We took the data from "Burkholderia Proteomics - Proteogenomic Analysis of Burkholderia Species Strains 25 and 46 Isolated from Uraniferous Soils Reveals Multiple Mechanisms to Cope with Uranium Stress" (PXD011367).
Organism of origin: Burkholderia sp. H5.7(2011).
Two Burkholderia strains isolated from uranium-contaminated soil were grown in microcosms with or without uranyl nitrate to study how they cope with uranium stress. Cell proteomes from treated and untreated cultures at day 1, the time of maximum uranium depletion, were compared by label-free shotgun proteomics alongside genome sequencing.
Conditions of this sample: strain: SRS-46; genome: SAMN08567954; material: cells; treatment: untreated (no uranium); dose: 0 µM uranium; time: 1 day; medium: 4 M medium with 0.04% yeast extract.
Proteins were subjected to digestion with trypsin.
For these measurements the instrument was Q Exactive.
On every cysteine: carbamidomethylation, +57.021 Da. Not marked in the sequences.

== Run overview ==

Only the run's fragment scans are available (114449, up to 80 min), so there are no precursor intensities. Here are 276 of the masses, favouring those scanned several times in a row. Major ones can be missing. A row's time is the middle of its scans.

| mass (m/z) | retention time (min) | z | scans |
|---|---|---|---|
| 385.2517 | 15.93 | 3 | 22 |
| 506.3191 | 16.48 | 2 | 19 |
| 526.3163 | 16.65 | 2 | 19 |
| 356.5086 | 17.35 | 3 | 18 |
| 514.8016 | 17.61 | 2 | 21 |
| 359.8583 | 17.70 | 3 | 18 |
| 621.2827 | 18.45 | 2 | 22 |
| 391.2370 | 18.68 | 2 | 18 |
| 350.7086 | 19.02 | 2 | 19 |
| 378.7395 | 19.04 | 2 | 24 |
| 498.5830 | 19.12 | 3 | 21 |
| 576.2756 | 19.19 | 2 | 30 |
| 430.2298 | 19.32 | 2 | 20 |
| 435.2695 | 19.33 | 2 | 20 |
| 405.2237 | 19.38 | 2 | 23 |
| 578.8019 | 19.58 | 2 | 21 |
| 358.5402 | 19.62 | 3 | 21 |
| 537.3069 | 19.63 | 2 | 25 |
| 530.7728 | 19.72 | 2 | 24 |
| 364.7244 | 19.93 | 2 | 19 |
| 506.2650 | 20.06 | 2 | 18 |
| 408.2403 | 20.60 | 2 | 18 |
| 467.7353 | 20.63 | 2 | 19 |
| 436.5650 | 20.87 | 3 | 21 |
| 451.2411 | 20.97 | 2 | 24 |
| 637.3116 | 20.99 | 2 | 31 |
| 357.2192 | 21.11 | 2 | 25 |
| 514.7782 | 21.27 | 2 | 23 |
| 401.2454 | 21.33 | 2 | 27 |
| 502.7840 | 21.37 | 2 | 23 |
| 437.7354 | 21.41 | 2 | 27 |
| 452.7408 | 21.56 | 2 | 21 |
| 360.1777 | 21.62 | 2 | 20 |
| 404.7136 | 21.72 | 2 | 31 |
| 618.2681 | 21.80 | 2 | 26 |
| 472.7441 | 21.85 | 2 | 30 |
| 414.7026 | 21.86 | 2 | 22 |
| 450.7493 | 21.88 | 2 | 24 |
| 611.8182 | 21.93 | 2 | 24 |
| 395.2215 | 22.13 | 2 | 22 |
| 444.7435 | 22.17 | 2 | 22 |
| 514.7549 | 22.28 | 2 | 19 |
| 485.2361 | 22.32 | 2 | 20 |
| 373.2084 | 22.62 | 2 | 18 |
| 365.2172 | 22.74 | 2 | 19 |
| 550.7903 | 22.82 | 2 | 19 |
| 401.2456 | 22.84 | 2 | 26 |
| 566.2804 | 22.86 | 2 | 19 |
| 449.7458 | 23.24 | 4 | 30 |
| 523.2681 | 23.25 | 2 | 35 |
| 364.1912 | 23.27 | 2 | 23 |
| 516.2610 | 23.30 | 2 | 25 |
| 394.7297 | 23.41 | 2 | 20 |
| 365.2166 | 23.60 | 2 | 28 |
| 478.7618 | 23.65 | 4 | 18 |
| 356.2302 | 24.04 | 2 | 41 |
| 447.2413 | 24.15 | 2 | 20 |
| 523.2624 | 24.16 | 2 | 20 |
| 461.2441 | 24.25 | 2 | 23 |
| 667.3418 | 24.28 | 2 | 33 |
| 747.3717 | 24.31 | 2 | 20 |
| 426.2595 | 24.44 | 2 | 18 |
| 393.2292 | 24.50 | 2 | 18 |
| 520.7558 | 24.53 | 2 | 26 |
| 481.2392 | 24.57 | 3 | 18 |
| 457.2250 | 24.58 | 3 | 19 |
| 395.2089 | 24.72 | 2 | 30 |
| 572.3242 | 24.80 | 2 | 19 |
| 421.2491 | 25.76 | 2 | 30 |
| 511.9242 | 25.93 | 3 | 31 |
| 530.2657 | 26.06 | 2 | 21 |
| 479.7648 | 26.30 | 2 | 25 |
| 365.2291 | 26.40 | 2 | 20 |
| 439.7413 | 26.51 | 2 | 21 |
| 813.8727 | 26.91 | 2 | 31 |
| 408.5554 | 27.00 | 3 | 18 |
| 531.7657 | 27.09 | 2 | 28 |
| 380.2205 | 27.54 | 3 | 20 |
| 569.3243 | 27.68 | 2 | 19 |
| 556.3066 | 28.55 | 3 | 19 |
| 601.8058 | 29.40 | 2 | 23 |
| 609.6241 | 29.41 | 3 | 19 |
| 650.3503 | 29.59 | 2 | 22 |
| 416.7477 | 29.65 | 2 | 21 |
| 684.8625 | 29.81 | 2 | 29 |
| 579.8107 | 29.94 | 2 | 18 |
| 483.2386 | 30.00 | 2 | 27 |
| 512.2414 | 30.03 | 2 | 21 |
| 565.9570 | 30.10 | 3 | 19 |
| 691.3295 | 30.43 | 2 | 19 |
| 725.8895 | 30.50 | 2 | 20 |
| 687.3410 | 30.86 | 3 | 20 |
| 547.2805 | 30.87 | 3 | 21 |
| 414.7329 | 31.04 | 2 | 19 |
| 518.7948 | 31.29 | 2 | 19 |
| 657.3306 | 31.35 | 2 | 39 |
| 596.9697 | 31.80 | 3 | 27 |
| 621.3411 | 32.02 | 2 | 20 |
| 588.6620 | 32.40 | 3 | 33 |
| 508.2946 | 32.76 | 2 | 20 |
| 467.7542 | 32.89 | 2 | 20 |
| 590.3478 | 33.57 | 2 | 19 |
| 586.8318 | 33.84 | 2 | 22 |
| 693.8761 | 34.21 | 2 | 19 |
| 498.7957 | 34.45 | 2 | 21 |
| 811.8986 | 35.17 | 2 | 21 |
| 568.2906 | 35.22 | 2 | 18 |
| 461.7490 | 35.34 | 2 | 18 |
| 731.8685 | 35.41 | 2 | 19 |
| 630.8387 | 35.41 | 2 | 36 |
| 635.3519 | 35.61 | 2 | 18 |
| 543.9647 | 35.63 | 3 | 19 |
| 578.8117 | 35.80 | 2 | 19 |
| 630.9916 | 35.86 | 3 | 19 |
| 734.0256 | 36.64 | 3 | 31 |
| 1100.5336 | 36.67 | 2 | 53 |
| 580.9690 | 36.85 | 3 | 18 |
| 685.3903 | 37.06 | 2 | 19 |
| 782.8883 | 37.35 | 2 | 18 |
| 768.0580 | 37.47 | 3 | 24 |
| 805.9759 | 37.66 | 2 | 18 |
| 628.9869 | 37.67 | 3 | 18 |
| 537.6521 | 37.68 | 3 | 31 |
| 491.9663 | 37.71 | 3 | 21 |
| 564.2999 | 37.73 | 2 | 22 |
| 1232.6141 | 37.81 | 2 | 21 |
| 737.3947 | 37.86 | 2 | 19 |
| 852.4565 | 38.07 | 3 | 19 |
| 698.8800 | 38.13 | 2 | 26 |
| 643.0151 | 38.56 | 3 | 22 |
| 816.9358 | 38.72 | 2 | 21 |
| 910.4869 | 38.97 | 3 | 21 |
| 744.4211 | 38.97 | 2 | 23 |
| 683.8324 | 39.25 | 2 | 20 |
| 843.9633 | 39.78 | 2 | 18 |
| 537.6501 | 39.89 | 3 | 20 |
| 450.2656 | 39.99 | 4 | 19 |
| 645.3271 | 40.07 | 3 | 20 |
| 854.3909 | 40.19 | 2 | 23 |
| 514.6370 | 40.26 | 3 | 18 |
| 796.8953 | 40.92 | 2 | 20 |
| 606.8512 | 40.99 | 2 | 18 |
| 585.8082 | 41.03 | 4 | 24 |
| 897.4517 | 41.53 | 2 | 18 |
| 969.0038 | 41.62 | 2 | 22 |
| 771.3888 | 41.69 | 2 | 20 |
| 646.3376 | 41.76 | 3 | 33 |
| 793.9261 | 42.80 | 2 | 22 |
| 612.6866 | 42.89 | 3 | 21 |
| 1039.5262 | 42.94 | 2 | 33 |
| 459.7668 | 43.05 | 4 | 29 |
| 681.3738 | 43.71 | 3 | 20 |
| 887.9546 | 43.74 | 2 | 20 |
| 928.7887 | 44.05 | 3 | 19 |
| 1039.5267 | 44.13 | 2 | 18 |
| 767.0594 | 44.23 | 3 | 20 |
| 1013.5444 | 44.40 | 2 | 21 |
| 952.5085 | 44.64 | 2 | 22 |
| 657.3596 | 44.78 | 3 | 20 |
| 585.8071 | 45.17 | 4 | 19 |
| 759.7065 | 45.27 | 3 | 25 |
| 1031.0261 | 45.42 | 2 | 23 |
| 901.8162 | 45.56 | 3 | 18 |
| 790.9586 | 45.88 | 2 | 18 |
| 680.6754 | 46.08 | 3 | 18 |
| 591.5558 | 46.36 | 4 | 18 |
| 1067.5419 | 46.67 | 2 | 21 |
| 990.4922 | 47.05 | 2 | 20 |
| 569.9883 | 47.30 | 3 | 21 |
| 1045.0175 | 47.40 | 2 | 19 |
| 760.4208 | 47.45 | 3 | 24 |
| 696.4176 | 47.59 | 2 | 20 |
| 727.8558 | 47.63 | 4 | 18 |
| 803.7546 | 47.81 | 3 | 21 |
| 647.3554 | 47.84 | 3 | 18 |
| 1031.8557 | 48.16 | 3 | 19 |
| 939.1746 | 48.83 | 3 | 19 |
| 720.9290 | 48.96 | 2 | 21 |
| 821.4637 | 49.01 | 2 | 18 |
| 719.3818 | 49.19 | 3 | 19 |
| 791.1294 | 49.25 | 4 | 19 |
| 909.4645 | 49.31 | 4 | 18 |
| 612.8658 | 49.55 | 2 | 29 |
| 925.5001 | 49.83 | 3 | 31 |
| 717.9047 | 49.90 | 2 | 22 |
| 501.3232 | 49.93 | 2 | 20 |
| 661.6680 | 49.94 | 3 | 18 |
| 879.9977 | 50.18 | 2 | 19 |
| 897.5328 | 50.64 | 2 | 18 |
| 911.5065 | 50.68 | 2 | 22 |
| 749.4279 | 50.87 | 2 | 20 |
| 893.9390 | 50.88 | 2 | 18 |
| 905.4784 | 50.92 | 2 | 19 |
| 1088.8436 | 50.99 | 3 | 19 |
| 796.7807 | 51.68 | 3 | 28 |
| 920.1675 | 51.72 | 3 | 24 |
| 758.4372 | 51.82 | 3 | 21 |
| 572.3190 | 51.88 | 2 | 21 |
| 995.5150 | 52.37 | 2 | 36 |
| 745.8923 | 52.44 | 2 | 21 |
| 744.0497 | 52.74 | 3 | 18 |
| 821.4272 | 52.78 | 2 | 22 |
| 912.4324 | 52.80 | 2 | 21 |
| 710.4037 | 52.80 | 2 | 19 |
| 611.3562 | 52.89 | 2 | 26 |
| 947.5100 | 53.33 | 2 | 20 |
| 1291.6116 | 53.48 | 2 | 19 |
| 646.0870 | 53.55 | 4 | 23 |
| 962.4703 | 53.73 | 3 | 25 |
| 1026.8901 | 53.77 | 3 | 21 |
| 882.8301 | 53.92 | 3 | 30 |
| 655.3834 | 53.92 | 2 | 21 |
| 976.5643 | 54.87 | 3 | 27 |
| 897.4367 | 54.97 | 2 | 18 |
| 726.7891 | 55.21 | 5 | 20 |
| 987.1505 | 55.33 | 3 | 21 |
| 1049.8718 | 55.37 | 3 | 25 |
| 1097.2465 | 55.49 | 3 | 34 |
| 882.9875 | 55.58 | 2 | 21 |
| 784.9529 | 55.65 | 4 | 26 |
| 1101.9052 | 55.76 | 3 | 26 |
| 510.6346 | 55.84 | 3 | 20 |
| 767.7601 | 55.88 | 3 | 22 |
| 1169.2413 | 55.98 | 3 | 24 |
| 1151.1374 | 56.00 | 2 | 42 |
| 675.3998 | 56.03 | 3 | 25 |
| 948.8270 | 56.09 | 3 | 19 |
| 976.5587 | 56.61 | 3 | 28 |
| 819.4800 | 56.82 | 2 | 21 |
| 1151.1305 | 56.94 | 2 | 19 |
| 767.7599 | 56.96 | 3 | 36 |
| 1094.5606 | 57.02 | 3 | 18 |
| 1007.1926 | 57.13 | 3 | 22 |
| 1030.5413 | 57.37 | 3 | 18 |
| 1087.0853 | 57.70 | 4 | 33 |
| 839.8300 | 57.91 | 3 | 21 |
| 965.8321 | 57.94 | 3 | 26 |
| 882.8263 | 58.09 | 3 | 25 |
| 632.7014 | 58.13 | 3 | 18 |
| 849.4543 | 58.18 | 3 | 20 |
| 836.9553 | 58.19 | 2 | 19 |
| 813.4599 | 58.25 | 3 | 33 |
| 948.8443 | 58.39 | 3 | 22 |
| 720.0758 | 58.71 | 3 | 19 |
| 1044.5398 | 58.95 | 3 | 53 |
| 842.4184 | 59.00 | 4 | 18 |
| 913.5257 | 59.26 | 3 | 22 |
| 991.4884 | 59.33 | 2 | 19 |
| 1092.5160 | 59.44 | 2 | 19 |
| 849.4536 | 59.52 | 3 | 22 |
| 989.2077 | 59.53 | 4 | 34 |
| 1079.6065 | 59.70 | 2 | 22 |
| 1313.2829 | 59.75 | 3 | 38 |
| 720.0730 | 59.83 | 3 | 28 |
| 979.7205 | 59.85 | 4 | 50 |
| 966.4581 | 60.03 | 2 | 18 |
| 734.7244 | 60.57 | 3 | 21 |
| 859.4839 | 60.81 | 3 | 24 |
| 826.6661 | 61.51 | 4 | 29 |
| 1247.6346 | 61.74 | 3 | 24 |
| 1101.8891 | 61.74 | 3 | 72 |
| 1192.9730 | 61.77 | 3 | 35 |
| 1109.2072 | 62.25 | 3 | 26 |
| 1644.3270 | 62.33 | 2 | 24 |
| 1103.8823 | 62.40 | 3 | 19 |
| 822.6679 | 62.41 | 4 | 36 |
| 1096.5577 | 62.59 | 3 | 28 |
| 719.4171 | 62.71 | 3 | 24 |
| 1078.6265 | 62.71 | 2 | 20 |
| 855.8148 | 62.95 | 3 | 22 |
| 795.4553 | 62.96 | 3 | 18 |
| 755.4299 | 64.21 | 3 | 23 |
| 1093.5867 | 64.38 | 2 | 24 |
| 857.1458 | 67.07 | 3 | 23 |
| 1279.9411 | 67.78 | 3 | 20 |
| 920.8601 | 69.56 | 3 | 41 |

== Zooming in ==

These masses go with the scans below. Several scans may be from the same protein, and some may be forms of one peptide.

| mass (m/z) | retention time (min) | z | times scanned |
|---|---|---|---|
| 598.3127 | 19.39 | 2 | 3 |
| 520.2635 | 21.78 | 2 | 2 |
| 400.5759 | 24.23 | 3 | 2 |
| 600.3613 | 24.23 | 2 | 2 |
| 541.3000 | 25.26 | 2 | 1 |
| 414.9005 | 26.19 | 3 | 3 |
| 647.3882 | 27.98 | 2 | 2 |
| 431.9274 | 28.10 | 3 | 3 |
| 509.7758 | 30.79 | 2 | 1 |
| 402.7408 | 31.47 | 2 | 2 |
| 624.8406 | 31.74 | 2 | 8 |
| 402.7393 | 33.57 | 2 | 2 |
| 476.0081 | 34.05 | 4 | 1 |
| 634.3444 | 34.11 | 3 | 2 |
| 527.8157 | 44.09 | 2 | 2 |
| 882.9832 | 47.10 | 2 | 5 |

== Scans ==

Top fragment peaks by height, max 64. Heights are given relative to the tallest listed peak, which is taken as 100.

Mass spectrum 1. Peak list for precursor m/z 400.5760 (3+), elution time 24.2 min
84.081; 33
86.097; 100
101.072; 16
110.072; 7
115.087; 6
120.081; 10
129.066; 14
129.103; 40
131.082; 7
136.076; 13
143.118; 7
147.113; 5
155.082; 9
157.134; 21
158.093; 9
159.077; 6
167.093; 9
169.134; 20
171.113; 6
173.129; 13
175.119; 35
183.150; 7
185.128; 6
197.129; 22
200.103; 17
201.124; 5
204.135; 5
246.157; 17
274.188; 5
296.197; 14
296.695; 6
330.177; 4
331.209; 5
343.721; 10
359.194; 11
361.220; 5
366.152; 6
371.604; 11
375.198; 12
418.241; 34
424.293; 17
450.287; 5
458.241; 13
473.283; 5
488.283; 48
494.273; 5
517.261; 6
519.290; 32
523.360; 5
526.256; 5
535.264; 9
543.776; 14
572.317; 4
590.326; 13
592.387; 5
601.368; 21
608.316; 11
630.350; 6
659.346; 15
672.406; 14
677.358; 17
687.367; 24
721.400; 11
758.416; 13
Peptide matches:
* KVPVVSATGSVR | 0.99
Annotation: 175.119 (y1), 418.241 (y4), 84.081 (imm K-NH3), 519.290 (y5), 424.293 (b4), 677.358 (y7), 659.346 (y7-H2O), 296.197 (internal-VPV), 758.416 (y8-H2O), 590.326 (y6), 359.194 (internal-VSAT), 158.093 (y1-NH3), 296.695 (b6-H2O++), 361.220 (y3), 523.360 (b5), 274.188 (y2), 204.135 (b4-NH3++), 592.387 (b6-H2O), 572.317 (y6-H2O), 330.177 (y7-H2O++)

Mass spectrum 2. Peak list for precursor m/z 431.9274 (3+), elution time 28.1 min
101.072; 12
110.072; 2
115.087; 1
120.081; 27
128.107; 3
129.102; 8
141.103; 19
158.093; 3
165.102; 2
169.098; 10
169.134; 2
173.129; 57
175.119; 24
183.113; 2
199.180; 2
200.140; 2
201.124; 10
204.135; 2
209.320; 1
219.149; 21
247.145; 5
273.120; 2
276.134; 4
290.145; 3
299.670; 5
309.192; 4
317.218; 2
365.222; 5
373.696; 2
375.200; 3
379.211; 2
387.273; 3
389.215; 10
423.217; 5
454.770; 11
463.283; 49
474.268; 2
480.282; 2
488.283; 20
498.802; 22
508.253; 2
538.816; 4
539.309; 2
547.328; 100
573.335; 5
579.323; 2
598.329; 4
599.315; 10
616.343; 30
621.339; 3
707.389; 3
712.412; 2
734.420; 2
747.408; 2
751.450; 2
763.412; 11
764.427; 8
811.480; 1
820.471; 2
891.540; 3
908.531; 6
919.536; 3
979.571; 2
Peptide matches:
* TVPAPVRGELVR | 0.99
Annotation: 547.328 (y10++), 173.129 (a2), 463.283 (y8++), 175.119 (y1), 498.802 (y9++), 141.103 (internal-PA-CO), 454.770 (y8-NH3++), 169.098 (internal-PA), 201.124 (b2), 908.531 (y8-NH3), 573.335 (y5), 365.222 (y6++), 538.816 (y10-NH3++), 158.093 (y1-NH3), 387.273 (y3), 712.412 (y6-NH3), 183.113 (b2-H2O), 979.571 (y9-NH3), 811.480 (y7-NH3)

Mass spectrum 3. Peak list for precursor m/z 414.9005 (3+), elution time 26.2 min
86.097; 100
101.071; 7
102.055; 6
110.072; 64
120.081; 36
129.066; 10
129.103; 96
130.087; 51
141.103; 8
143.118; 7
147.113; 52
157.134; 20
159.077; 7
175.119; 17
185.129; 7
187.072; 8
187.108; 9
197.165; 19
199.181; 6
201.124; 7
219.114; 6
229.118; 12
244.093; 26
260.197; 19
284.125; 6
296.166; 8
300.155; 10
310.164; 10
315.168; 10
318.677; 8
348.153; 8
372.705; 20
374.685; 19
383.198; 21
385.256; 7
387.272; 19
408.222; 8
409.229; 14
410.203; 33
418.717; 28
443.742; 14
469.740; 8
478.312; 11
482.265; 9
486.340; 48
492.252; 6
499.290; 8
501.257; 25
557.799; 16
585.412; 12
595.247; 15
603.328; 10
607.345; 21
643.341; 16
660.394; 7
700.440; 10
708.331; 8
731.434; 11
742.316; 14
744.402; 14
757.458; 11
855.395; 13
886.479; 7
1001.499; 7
Peptide matches: none found

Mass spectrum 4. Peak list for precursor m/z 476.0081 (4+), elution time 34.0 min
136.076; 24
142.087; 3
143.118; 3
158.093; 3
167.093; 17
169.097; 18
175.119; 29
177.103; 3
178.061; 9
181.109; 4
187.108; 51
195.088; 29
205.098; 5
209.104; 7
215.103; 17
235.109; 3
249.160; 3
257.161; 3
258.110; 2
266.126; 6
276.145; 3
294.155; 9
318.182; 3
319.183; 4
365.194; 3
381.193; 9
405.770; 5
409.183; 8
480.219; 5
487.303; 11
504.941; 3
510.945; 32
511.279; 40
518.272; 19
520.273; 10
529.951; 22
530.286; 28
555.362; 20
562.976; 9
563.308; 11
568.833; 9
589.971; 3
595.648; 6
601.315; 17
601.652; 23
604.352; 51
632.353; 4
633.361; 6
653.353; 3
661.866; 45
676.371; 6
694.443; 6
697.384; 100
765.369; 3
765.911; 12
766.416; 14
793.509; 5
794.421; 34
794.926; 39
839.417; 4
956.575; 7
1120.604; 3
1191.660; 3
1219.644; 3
Peptide matches:
* VDVGHADAYYVRPAIVR | 0.99
Annotation: 697.384 (y12++), 187.108 (a2), 604.352 (y10++), 661.866 (y11++), 511.279 (y13+++ isotope), 794.926 (y14++ isotope), 794.421 (y14++), 510.945 (y13+++), 195.088 (internal-GH), 175.119 (y1), 530.286 (y14+++ isotope), 136.076 (imm Y), 601.652 (y16+++ isotope), 529.951 (y14+++), 555.362 (y5), 169.097 (internal-PA), 215.103 (b2), 167.093 (internal-GH-CO), 601.315 (y16+++), 766.416 (y13++ isotope), 765.911 (y13++), 563.308 (y15+++ isotope), 487.303 (y8++), 294.155 (internal-VGH), 568.833 (y9++), 562.976 (y15+++), 409.183 (internal-DVGH), 209.104 (internal-HA), 956.575 (y8-NH3), 266.126 (internal-GHA), 694.443 (y6-NH3), 405.770 (y7++), 793.509 (y7-NH3), 181.109 (internal-HA-CO), 158.093 (y1-NH3), 653.353 (y11-NH3++), 257.161 (y2-NH3), 235.109 (internal-AY), 365.194 (internal-VGHA), 258.110 (internal-ADA)

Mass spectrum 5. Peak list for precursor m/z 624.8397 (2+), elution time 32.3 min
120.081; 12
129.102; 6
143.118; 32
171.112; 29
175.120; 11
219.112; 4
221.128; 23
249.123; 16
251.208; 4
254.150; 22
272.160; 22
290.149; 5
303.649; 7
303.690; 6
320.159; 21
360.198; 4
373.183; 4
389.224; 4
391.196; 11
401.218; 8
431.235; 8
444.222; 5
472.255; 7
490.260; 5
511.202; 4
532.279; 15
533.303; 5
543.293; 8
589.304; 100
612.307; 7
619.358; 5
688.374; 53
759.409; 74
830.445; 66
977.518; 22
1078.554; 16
Peptide matches:
* AVTFAAVGTAGQR | 0.99
Annotation: 589.304 (y6), 759.409 (y8), 830.445 (y9), 688.374 (y7), 143.118 (a2), 171.112 (b2), 221.128 (internal-TF-CO), 254.150 (b3-H2O), 272.160 (b3), 977.518 (y10), 320.159 (internal-TFA), 1078.554 (y11), 249.123 (internal-TF), 532.279 (y5), 120.081 (imm F), 175.120 (y1), 391.196 (internal-TFAA), 543.293 (b6-H2O), 401.218 (b4-H2O), 431.235 (y4), 472.255 (b5-H2O), 490.260 (b5), 290.149 (internal-FAA), 219.112 (internal-FA), 360.198 (y3)

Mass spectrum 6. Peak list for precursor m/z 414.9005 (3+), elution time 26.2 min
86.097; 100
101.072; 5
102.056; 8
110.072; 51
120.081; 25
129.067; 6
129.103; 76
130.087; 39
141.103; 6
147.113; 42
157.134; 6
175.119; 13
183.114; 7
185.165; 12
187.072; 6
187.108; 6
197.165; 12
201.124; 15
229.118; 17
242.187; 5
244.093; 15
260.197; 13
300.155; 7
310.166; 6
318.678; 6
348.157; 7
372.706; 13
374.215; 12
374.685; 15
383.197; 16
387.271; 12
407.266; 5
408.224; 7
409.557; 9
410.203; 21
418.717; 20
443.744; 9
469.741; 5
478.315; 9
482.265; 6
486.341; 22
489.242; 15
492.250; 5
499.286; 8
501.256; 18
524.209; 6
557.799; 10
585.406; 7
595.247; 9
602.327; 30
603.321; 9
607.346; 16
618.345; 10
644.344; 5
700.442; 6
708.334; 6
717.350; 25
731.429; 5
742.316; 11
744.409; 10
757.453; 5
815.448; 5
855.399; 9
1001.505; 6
Peptide matches: unidentified

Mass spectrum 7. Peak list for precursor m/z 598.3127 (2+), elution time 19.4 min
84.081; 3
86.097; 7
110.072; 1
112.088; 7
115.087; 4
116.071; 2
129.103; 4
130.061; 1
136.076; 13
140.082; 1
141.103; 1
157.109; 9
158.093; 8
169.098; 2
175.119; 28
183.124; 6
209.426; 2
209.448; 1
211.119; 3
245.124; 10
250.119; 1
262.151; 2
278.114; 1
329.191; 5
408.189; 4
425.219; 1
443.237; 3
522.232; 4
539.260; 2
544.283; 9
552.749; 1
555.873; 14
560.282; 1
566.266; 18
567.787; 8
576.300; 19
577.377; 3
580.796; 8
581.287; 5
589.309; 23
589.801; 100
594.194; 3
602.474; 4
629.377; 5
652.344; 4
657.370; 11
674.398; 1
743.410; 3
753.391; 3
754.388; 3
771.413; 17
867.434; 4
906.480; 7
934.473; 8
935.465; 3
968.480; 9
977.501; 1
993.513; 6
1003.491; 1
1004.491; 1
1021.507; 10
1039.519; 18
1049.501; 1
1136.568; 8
Peptide matches:
* RATNTINYSR | 0.99
Annotation: 589.801 (p-NH3++), 175.119 (y1), 589.309 (p-H2O++), 1039.519 (y9), 771.413 (b7), 136.076 (imm Y), 657.370 (b6), 245.124 (y2-NH3), 1021.507 (b9), 968.480 (y8), 544.283 (b5), 157.109 (y1-H2O), 934.473 (b8), 158.093 (y1-NH3), 86.097 (imm L/I), 906.480 (a8), 112.088 (imm R-NH3), 993.513 (a9), 329.191 (b3), 629.377 (a6), 867.434 (y7), 652.344 (y5), 408.189 (y3-NH3), 522.232 (y4-NH3), 754.388 (b7-NH3), 211.119 (b2-NH3), 753.391 (y6), 443.237 (b4), 262.151 (y2), 539.260 (y4), 278.114 (internal-NY), 1004.491 (b9-NH3), 1003.491 (b9-H2O), 250.119 (internal-NY-CO), 425.219 (y3)

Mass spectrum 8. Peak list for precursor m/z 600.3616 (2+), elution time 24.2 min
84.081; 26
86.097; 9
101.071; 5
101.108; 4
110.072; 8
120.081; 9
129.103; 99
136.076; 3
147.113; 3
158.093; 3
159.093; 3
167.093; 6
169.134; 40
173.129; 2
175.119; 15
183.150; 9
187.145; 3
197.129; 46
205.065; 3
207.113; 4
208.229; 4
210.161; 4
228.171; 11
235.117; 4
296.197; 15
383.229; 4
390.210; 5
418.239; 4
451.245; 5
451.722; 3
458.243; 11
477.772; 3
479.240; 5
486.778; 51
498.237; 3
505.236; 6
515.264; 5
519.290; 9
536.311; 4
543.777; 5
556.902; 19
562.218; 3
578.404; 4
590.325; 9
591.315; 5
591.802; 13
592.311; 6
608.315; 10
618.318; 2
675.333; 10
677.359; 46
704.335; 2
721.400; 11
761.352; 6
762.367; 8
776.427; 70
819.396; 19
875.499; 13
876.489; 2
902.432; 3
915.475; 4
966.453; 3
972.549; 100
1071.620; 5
The same neutral mass as scan 1, in a different charge state and at about the same time. The peaks in common include scan 1's y1, y4, y5, y6 and y7.
Peptide matches:
* KVPVVSATGSVR | 0.99
Annotation: 972.549 (y10), 776.427 (y8), 486.778 (y10++), 197.129 (internal-VP), 677.359 (y7), 169.134 (internal-VP-CO), 84.081 (imm K-NH3), 296.197 (internal-VPV), 175.119 (y1), 875.499 (y9), 228.171 (b2), 590.325 (y6), 519.290 (y5), 1071.620 (y11), 418.239 (y4), 101.108 (a1), 210.161 (b2-H2O), 383.229 (b8-NH3++), 536.311 (y11++), 477.772 (y10-H2O++), 158.093 (y1-NH3)

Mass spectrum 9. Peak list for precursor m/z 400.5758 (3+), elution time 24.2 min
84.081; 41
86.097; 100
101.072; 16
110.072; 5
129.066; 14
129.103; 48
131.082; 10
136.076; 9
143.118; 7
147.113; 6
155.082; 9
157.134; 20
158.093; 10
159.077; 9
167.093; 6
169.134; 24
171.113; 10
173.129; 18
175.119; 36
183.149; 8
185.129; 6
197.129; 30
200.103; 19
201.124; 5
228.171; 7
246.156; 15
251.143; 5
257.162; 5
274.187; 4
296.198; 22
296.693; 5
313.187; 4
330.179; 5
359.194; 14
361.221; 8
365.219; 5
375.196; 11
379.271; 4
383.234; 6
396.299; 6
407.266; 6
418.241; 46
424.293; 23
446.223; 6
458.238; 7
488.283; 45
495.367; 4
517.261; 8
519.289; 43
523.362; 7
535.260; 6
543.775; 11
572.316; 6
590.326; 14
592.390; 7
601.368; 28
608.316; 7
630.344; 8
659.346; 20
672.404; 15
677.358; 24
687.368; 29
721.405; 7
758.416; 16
The same precursor as scan 1 and at about the same time. Shared peaks include scan 1's b5, y1, y2, y3, y4, y5, y6 and y7.
Peptide matches:
* KVPVVSATGSVR | 0.99
Annotation: 418.241 (y4), 519.289 (y5), 84.081 (imm K-NH3), 175.119 (y1), 677.358 (y7), 424.293 (b4), 296.198 (internal-VPV), 659.346 (y7-H2O), 758.416 (y8-H2O), 359.194 (internal-VSAT), 590.326 (y6), 158.093 (y1-NH3), 361.221 (y3), 228.171 (b2), 523.362 (b5), 572.316 (y6-H2O), 396.299 (a4), 407.266 (b4-NH3), 296.693 (b6-H2O++), 257.162 (y2-NH3), 330.179 (y7-H2O++), 251.143 (y5-H2O++), 274.187 (y2), 495.367 (a5)

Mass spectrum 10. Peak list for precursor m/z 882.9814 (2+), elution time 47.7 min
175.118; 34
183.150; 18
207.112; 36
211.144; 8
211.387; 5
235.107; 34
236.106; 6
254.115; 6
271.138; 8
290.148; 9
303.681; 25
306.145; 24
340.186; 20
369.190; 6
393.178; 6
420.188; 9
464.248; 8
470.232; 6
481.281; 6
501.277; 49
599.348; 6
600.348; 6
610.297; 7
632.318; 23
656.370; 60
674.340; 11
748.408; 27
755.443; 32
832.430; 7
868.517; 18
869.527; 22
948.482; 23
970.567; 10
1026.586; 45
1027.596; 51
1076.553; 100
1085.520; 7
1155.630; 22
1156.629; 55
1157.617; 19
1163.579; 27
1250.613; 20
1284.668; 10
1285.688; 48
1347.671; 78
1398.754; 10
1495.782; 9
Peptide matches:
* VGNPLEEGTLVGPLVDR | 0.99
Annotation: 656.370 (y6), 1027.596 (y10 isotope), 1026.586 (y10), 175.118 (y1), 755.443 (y7), 1155.630 (y11), 340.186 (internal-PLE), 868.517 (y8), 1284.668 (y12), 290.148 (y2), 464.248 (b5-NH3), 271.138 (b3), 599.348 (y5), 254.115 (b3-NH3), 481.281 (b5)
Another precursor seems to contribute: SFANPSSPFSLMPGATR/2 at m/z 883.93, with 235.107 (b2), 306.145 (b3), 420.188 (b4), 501.277 (y5), 632.318 (y6), 832.430 (y8), 1076.553 (y10), 1163.579 (y11), 1250.613 (y12), 1347.671 (y13)

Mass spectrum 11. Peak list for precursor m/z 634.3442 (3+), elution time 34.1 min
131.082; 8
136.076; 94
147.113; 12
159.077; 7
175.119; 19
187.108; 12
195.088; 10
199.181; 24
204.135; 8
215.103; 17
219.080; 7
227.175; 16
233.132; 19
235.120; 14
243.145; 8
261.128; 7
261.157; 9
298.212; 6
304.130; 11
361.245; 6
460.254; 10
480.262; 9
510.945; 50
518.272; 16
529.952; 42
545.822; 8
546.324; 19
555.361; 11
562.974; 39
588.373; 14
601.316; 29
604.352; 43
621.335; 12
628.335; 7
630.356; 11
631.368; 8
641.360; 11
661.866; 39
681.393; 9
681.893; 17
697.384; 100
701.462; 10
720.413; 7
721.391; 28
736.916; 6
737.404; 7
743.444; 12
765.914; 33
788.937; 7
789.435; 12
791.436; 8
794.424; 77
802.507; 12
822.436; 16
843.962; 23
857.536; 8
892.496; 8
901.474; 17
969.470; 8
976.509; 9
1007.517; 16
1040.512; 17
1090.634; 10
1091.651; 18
Same neutral mass as scan 4, at another charge and at about the same time. The peaks in common include that scan's y10++, y11++, y12++, y13++, y14++, y14+++, y15+++ and y16+++.
Peptide matches:
* VDVGHADAYYVRPAIVR | 0.99
Annotation: 697.384 (y12++), 136.076 (imm Y), 794.424 (y14++), 604.352 (y10++), 529.952 (y14+++), 661.866 (y11++), 562.974 (y15+++), 765.914 (y13++), 601.316 (y16+++), 843.962 (y15++), 175.119 (y1), 215.103 (b2), 901.474 (y16++), 187.108 (a2), 555.361 (y5), 195.088 (internal-GH), 628.335 (p-H2O+++)

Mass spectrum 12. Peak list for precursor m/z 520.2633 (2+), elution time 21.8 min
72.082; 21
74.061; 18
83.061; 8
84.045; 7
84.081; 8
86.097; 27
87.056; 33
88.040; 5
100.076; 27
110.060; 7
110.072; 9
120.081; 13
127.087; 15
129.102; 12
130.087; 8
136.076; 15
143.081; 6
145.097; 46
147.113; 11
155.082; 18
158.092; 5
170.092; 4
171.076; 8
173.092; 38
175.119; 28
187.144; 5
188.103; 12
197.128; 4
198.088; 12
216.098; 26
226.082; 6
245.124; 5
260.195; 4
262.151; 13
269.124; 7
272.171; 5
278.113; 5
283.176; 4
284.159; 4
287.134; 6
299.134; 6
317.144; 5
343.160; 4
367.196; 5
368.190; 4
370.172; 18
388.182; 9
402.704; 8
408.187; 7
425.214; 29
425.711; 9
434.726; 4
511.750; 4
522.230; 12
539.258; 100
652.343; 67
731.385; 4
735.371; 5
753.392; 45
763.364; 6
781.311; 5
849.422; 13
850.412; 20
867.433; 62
Compared with scan 7, the neutral mass is about 156.10 Da lighter. The peaks in common include scan 7's y1, y2, y3, y4, y5, y6 and y7. Moved by the same mass: scan 7's b3 to 173.092 (b2 here), b4 to 287.134 (b3 here), b5 to 388.182 (b4 here).
Peptide matches:
* ATNTINYSR | 0.99
Annotation: 539.258 (y4), 652.343 (y5), 867.433 (y7), 145.097 (a2), 753.392 (y6), 173.092 (b2), 87.056 (imm N), 425.214 (y3), 175.119 (y1), 86.097 (imm L/I), 216.098 (internal-TN), 850.412 (y7-NH3), 74.061 (imm T), 155.082 (b2-H2O), 370.172 (b4-H2O), 136.076 (imm Y), 262.151 (y2), 849.422 (y7-H2O), 188.103 (internal-TN-CO), 198.088 (internal-TN-H2O), 522.230 (y4-NH3), 388.182 (b4), 425.711 (y7-NH3++), 269.124 (b3-H2O), 408.187 (y3-NH3), 287.134 (b3), 299.134 (internal-TNT-H2O), 317.144 (internal-TNT), 278.113 (internal-NY), 245.124 (y2-NH3), 158.092 (y1-NH3), 511.750 (p-NH3++), 368.190 (y6-H2O++)

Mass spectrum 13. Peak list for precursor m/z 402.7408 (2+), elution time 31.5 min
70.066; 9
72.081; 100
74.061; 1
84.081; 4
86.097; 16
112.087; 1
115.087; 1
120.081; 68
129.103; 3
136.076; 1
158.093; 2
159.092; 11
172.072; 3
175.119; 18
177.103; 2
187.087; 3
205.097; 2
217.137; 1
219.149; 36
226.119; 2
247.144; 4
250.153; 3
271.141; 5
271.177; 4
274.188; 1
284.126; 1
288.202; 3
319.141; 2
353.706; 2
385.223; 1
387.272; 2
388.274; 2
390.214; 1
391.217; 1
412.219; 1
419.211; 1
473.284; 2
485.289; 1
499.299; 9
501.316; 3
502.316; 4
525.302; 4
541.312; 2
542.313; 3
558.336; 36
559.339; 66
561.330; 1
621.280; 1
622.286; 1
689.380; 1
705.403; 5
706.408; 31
Peptide matches:
* VFGNVLR | 0.99
Annotation: 72.081 (imm V), 120.081 (imm F), 219.149 (a2), 558.336 (y5), 175.119 (y1), 86.097 (imm L/I), 705.403 (y6), 271.141 (internal-GNV), 247.144 (b2), 271.177 (y2-NH3), 172.072 (internal-GN), 501.316 (y4), 288.202 (y2), 205.097 (internal-FG), 158.093 (y1-NH3), 541.312 (y5-NH3), 177.103 (internal-FG-CO), 319.141 (internal-FGN), 387.272 (y3), 112.087 (imm R-NH3)

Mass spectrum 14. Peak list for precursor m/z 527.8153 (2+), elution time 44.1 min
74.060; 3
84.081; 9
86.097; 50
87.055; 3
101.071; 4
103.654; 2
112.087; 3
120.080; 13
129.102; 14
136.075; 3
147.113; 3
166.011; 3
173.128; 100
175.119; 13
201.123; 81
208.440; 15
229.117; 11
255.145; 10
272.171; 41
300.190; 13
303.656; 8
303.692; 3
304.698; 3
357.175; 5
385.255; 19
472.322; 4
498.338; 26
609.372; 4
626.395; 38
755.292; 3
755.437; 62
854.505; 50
Peptide matches:
* SLVEQLLPR | 0.50
* SIVEQLLPR | 0.50
Annotation under the best match: 173.128 (a2), 201.123 (b2), 755.437 (y6), 854.505 (y7), 86.097 (imm L/I), 272.171 (y2), 626.395 (y5), 498.338 (y4), 385.255 (y3), 300.190 (b3), 175.119 (y1), 229.117 (internal-VE), 255.145 (y2-NH3), 357.175 (internal-VEQ), 609.372 (y5-NH3), 101.071 (imm Q), 112.087 (imm R-NH3)

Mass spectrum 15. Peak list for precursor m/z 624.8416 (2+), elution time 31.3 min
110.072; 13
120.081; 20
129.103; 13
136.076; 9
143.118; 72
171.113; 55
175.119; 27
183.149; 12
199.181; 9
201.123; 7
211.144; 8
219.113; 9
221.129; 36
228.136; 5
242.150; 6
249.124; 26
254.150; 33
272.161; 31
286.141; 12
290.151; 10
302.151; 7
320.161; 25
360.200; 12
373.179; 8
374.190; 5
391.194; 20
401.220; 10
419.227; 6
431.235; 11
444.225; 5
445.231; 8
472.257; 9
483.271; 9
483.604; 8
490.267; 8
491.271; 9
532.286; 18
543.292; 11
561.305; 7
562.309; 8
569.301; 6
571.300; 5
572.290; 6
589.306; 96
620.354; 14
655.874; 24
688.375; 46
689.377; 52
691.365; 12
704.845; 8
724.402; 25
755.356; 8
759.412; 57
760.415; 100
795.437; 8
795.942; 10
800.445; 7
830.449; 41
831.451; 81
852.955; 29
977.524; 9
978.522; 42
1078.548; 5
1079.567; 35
The same precursor as scan 5. Shared peaks include scan 5's y3, y4, y5, y6, y7, y8, y9 and y10.
Peptide matches:
* AVTFAAVGTAGQR | 0.99
Annotation: 589.306 (y6), 143.118 (a2), 759.412 (y8), 171.113 (b2), 688.375 (y7), 830.449 (y9), 221.129 (internal-TF-CO), 254.150 (b3-H2O), 272.161 (b3), 175.119 (y1), 249.124 (internal-TF), 320.161 (internal-TFA), 120.081 (imm F), 532.286 (y5), 360.200 (y3), 431.235 (y4), 543.292 (b6-H2O), 290.151 (internal-FAA), 401.220 (b4-H2O), 219.113 (internal-FA), 977.524 (y10), 472.257 (b5-H2O), 490.267 (b5), 302.151 (internal-TFA-H2O), 201.123 (internal-VT), 561.305 (b6), 242.150 (internal-AAV), 419.227 (b4), 571.300 (y6-H2O), 228.136 (internal-AVG)

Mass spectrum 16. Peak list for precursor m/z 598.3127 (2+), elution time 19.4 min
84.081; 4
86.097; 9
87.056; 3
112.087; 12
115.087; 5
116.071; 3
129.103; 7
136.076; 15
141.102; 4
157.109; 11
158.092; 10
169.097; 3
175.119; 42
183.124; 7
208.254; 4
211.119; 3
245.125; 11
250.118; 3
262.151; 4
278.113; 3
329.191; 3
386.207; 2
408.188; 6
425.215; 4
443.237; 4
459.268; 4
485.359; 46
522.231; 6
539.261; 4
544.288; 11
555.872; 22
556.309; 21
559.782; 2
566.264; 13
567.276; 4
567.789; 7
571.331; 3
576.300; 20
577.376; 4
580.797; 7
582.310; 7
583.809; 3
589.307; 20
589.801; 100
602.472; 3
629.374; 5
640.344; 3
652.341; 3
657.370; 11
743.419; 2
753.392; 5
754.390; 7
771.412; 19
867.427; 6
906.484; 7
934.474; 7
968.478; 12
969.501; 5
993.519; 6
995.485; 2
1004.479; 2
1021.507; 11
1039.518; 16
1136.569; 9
Same precursor as scan 7 and at about the same time. Shared peaks include that scan's y2, y3, y4, y5, y6, y7, y8 and y9.
Peptide matches:
* RATNTINYSR | 0.99
Annotation: 589.801 (p-NH3++), 175.119 (y1), 589.307 (p-H2O++), 771.412 (b7), 1039.518 (y9), 136.076 (imm Y), 968.478 (y8), 112.087 (imm R-NH3), 544.288 (b5), 657.370 (b6), 245.125 (y2-NH3), 1021.507 (b9), 157.109 (y1-H2O), 158.092 (y1-NH3), 86.097 (imm L/I), 906.484 (a8), 754.390 (b7-NH3), 934.474 (b8), 993.519 (a9), 867.427 (y7), 408.188 (y3-NH3), 522.231 (y4-NH3), 753.392 (y6), 629.374 (a6), 425.215 (y3), 443.237 (b4), 539.261 (y4), 262.151 (y2), 329.191 (b3), 87.056 (imm N), 652.341 (y5), 250.118 (internal-NY-CO), 640.344 (b6-NH3), 278.113 (internal-NY), 211.119 (b2-NH3), 1004.479 (b9-NH3), 743.419 (a7), 386.207 (b7++)

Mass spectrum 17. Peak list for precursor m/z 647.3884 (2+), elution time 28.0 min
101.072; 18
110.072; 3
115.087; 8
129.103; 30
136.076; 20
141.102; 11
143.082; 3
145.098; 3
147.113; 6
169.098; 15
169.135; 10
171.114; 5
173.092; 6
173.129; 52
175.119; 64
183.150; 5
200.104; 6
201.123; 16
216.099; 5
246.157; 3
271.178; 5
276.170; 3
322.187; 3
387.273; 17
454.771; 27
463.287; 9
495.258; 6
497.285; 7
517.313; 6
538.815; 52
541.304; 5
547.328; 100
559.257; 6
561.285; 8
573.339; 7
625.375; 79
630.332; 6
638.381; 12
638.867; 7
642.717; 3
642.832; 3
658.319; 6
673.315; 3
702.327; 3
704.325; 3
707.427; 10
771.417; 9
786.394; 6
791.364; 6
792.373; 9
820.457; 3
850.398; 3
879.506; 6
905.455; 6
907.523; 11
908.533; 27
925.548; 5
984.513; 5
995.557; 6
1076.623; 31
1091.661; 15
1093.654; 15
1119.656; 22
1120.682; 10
The same neutral mass as scan 2, in a different charge state and at about the same time. The peaks in common include scan 2's b2, y1, y3, y5, y8++ and y10++.
Peptide matches:
* TVPAPVRGELVR | 0.90
Annotation: 547.328 (y10++), 175.119 (y1), 173.129 (a2), 538.815 (y10-NH3++), 1076.623 (y10-NH3), 908.533 (y8-NH3), 454.771 (y8-NH3++), 1119.656 (b11), 387.273 (y3), 201.123 (b2), 169.098 (internal-PA), 1093.654 (y10), 1091.661 (a11), 638.381 (p-H2O++), 141.102 (internal-PA-CO), 463.287 (y8++), 638.867 (p-NH3++), 573.339 (y5), 925.548 (y8)

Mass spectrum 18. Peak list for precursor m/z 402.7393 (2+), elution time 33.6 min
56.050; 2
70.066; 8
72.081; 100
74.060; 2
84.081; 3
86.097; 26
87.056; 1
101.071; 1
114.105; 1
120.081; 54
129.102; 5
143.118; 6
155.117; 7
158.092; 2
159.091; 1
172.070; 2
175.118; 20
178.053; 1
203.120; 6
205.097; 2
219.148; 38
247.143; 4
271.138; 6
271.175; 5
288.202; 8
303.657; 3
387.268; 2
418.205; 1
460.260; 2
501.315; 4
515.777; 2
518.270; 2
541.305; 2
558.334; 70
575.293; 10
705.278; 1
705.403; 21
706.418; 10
Same precursor as scan 13, but 2 min later. Shared peaks include that scan's b2, y1, y2, y3, y4, y5 and y6.
Peptide matches:
* VFGNVLR | 0.99
Annotation: 72.081 (imm V), 558.334 (y5), 120.081 (imm F), 219.148 (a2), 86.097 (imm L/I), 705.403 (y6), 175.118 (y1), 288.202 (y2), 271.138 (internal-GNV), 271.175 (y2-NH3), 247.143 (b2), 501.315 (y4), 387.268 (y3), 158.092 (y1-NH3), 541.305 (y5-NH3), 205.097 (internal-FG), 172.070 (internal-GN), 418.205 (b4), 87.056 (imm N)

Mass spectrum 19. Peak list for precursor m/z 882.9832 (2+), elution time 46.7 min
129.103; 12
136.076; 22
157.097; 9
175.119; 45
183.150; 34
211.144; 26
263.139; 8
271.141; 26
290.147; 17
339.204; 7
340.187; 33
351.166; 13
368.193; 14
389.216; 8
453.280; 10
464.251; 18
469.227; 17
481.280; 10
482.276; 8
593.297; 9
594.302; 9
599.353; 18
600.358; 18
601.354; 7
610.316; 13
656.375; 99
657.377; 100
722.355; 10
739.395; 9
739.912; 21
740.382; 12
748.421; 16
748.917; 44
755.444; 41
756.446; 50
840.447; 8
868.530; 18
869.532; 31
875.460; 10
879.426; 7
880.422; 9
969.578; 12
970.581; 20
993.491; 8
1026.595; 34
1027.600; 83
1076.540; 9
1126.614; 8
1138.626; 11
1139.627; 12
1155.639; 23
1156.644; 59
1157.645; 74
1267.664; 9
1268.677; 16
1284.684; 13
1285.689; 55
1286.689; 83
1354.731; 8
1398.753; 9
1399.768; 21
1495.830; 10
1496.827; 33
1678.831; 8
Same precursor as scan 10. The peaks in common include that scan's y2, y5, y6, y7, y8, y10, y11 and y12.
Peptide matches:
* VGNPLEEGTLVGPLVDR | 0.99
Annotation: 656.375 (y6), 175.119 (y1), 755.444 (y7), 1026.595 (y10), 340.187 (internal-PLE), 271.141 (b3), 1155.639 (y11), 868.530 (y8), 464.251 (b5-NH3), 599.353 (y5), 290.147 (y2), 469.227 (internal-PLEE), 368.193 (b4), 1284.684 (y12), 351.166 (b4-NH3), 610.316 (b6), 969.578 (y9), 129.103 (a2), 481.280 (b5), 453.280 (a5), 739.395 (y14-NH3++), 157.097 (b2), 1267.664 (y12-NH3), 593.297 (b6-NH3), 993.491 (b10-NH3), 389.216 (y3), 879.426 (b9-H2O)

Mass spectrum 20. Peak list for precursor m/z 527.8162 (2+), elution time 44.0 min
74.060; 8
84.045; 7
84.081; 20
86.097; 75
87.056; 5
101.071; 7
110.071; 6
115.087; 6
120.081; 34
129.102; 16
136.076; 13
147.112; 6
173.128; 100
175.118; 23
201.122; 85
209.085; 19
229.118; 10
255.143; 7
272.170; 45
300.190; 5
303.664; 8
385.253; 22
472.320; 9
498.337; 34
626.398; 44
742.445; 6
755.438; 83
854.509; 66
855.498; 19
Peptide matches:
* SLVEQLLPR | 0.50
* SIVEQLLPR | 0.50
Annotation under the best match: 173.128 (a2), 201.122 (b2), 755.438 (y6), 86.097 (imm L/I), 854.509 (y7), 272.170 (y2), 626.398 (y5), 498.337 (y4), 175.118 (y1), 385.253 (y3), 229.118 (internal-VE), 101.071 (imm Q), 84.045 (imm E-H2O), 255.143 (y2-NH3), 300.190 (b3)

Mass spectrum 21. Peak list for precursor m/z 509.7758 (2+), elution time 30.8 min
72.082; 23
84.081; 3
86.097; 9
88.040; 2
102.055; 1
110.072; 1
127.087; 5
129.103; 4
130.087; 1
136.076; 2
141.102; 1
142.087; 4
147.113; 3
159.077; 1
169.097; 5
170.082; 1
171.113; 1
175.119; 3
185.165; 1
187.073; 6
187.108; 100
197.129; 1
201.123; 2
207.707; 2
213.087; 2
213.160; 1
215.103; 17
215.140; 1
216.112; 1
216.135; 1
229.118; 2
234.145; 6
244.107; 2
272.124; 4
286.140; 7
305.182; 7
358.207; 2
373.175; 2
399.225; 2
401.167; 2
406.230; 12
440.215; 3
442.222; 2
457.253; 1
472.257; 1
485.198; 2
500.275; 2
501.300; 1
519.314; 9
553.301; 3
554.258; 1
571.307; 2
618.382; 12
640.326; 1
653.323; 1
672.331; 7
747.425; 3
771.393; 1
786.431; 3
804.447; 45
Peptide matches:
* DVGEVLTASK | 0.99
Annotation: 187.108 (a2), 804.447 (y8), 72.082 (imm V), 215.103 (b2), 406.230 (y4), 618.382 (y6), 86.097 (imm L/I), 519.314 (y5), 305.182 (y3), 286.140 (internal-VGE), 234.145 (y2), 187.073 (internal-GE), 129.103 (y1-H2O), 272.124 (b3), 786.431 (y8-H2O), 84.081 (imm K-NH3), 147.113 (y1), 747.425 (y7), 401.167 (b4), 88.040 (a1), 373.175 (a4), 201.123 (internal-EV-CO), 399.225 (internal-GEVL), 229.118 (internal-EV), 215.140 (internal-LT), 159.077 (internal-AS), 102.055 (imm E), 501.300 (y5-H2O), 197.129 (internal-LT-H2O), 130.087 (y1-NH3), 216.135 (y2-H2O), 185.165 (internal-VL-CO), 213.160 (internal-VL)

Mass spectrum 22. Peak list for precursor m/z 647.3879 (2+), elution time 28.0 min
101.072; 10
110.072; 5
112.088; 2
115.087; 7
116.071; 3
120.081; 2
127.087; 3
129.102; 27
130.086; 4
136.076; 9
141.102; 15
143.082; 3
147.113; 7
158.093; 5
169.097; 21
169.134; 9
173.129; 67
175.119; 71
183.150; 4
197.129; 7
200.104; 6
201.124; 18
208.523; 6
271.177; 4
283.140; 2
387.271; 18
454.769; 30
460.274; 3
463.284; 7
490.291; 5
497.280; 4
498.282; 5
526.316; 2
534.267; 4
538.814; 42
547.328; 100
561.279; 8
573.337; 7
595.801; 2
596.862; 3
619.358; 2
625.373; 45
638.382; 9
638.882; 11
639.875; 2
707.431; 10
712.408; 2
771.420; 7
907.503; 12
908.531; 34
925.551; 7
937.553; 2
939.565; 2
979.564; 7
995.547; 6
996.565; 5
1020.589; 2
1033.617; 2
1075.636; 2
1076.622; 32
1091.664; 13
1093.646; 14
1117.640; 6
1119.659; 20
Same neutral mass as scan 2, in a different charge state and at about the same time. Shared peaks include scan 2's b2, y1, y3, y5, y8++ and y10++.
Peptide matches:
* TVPAPVRGELVR | 0.99
Annotation: 547.328 (y10++), 175.119 (y1), 173.129 (a2), 538.814 (y10-NH3++), 908.531 (y8-NH3), 1076.622 (y10-NH3), 454.769 (y8-NH3++), 169.097 (internal-PA), 1119.659 (b11), 201.124 (b2), 387.271 (y3), 141.102 (internal-PA-CO), 1093.646 (y10), 1091.664 (a11), 907.503 (b9), 638.882 (p-H2O++ isotope), 169.134 (internal-VP-CO), 638.382 (p-H2O++), 979.564 (y9-NH3), 463.284 (y8++), 925.551 (y8), 197.129 (internal-VP), 573.337 (y5), 158.093 (y1-NH3), 490.291 (y9-NH3++), 596.862 (y11++), 1075.636 (y10-H2O), 1020.589 (b10), 112.088 (imm R-NH3), 712.408 (y6-NH3)

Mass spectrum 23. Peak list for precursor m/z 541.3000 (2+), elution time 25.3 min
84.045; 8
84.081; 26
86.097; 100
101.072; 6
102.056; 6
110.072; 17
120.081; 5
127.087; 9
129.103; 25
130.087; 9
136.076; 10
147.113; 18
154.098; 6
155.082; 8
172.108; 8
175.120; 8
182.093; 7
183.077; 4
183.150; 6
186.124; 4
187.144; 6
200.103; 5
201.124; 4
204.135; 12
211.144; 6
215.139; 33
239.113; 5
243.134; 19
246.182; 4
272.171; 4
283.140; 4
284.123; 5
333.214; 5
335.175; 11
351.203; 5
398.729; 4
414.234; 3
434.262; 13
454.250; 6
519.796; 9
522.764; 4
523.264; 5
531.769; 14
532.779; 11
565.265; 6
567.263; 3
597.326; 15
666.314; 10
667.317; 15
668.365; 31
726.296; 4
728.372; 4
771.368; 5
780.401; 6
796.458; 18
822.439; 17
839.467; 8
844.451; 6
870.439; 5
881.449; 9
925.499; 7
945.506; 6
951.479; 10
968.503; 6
Peptide matches:
* IEK[Carbamyl]AYTSVK | 0.90
Annotation: 86.097 (imm L/I), 215.139 (a2), 668.365 (y6), 84.081 (imm K-NH3), 129.103 (y1-H2O), 243.134 (b2), 147.113 (y1), 822.439 (y7-NH3), 597.326 (y5), 434.262 (y4), 951.479 (y8-NH3), 136.076 (imm Y), 130.087 (y1-NH3), 84.045 (imm E-H2O), 839.467 (y7), 102.056 (imm E), 968.503 (y8), 333.214 (y3), 246.182 (y2), 414.234 (b3)

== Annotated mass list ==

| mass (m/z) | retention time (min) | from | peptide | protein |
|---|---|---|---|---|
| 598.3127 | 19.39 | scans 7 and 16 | RATNTINYSR | Aldehyde dehydrogenase family protein (A0AA88Z190) |
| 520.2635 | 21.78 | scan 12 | ATNTINYSR | Aldehyde dehydrogenase family protein (A0AA88Z190) |
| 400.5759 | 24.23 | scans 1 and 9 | KVPVVSATGSVR | Aldehyde dehydrogenase family protein (A0AA88Z190) |
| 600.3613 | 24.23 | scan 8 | KVPVVSATGSVR | Aldehyde dehydrogenase family protein (A0AA88Z190) |
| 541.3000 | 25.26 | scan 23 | IEK[Carbamyl]AYTSVK | a variant or close relative of Aldehyde dehydrogenase family protein (A0AA88Z190) |
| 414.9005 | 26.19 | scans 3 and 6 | unassigned | - |
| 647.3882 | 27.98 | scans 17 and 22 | TVPAPVRGELVR | Aldehyde dehydrogenase family protein (A0AA88Z190) |
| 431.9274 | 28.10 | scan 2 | TVPAPVRGELVR | Aldehyde dehydrogenase family protein (A0AA88Z190) |
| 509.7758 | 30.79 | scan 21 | DVGEVLTASK | Aldehyde dehydrogenase family protein (A0AA88Z190) |
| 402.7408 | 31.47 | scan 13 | VFGNVLR | Aldehyde dehydrogenase family protein (A0AA88Z190) |
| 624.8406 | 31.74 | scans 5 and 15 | AVTFAAVGTAGQR | Aldehyde dehydrogenase family protein (A0AA88Z190) |
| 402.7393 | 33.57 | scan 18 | VFGNVLR | Aldehyde dehydrogenase family protein (A0AA88Z190) |
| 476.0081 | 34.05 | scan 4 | VDVGHADAYYVRPAIVR | Aldehyde dehydrogenase family protein (A0AA88Z190) |
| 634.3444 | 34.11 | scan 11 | VDVGHADAYYVRPAIVR | Aldehyde dehydrogenase family protein (A0AA88Z190) |
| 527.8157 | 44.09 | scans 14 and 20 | SLVEQLLPR (I or L uncertain) | Aldehyde dehydrogenase family protein (A0AA88Z190) |
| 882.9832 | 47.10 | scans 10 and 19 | VGNPLEEGTLVGPLVDR | Aldehyde dehydrogenase family protein (A0AA88Z190) |

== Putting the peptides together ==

- Scans 1, 2, 4, 5, 7, 8, 9, 10, 11, 12, 13, 14, 15, 16, 17, 18, 19, 20, 21, 22 and 23: 11 peptides of Aldehyde dehydrogenase family protein (DM43_25, A0AA88Z190, Burkholderia cepacia) or of its close relatives.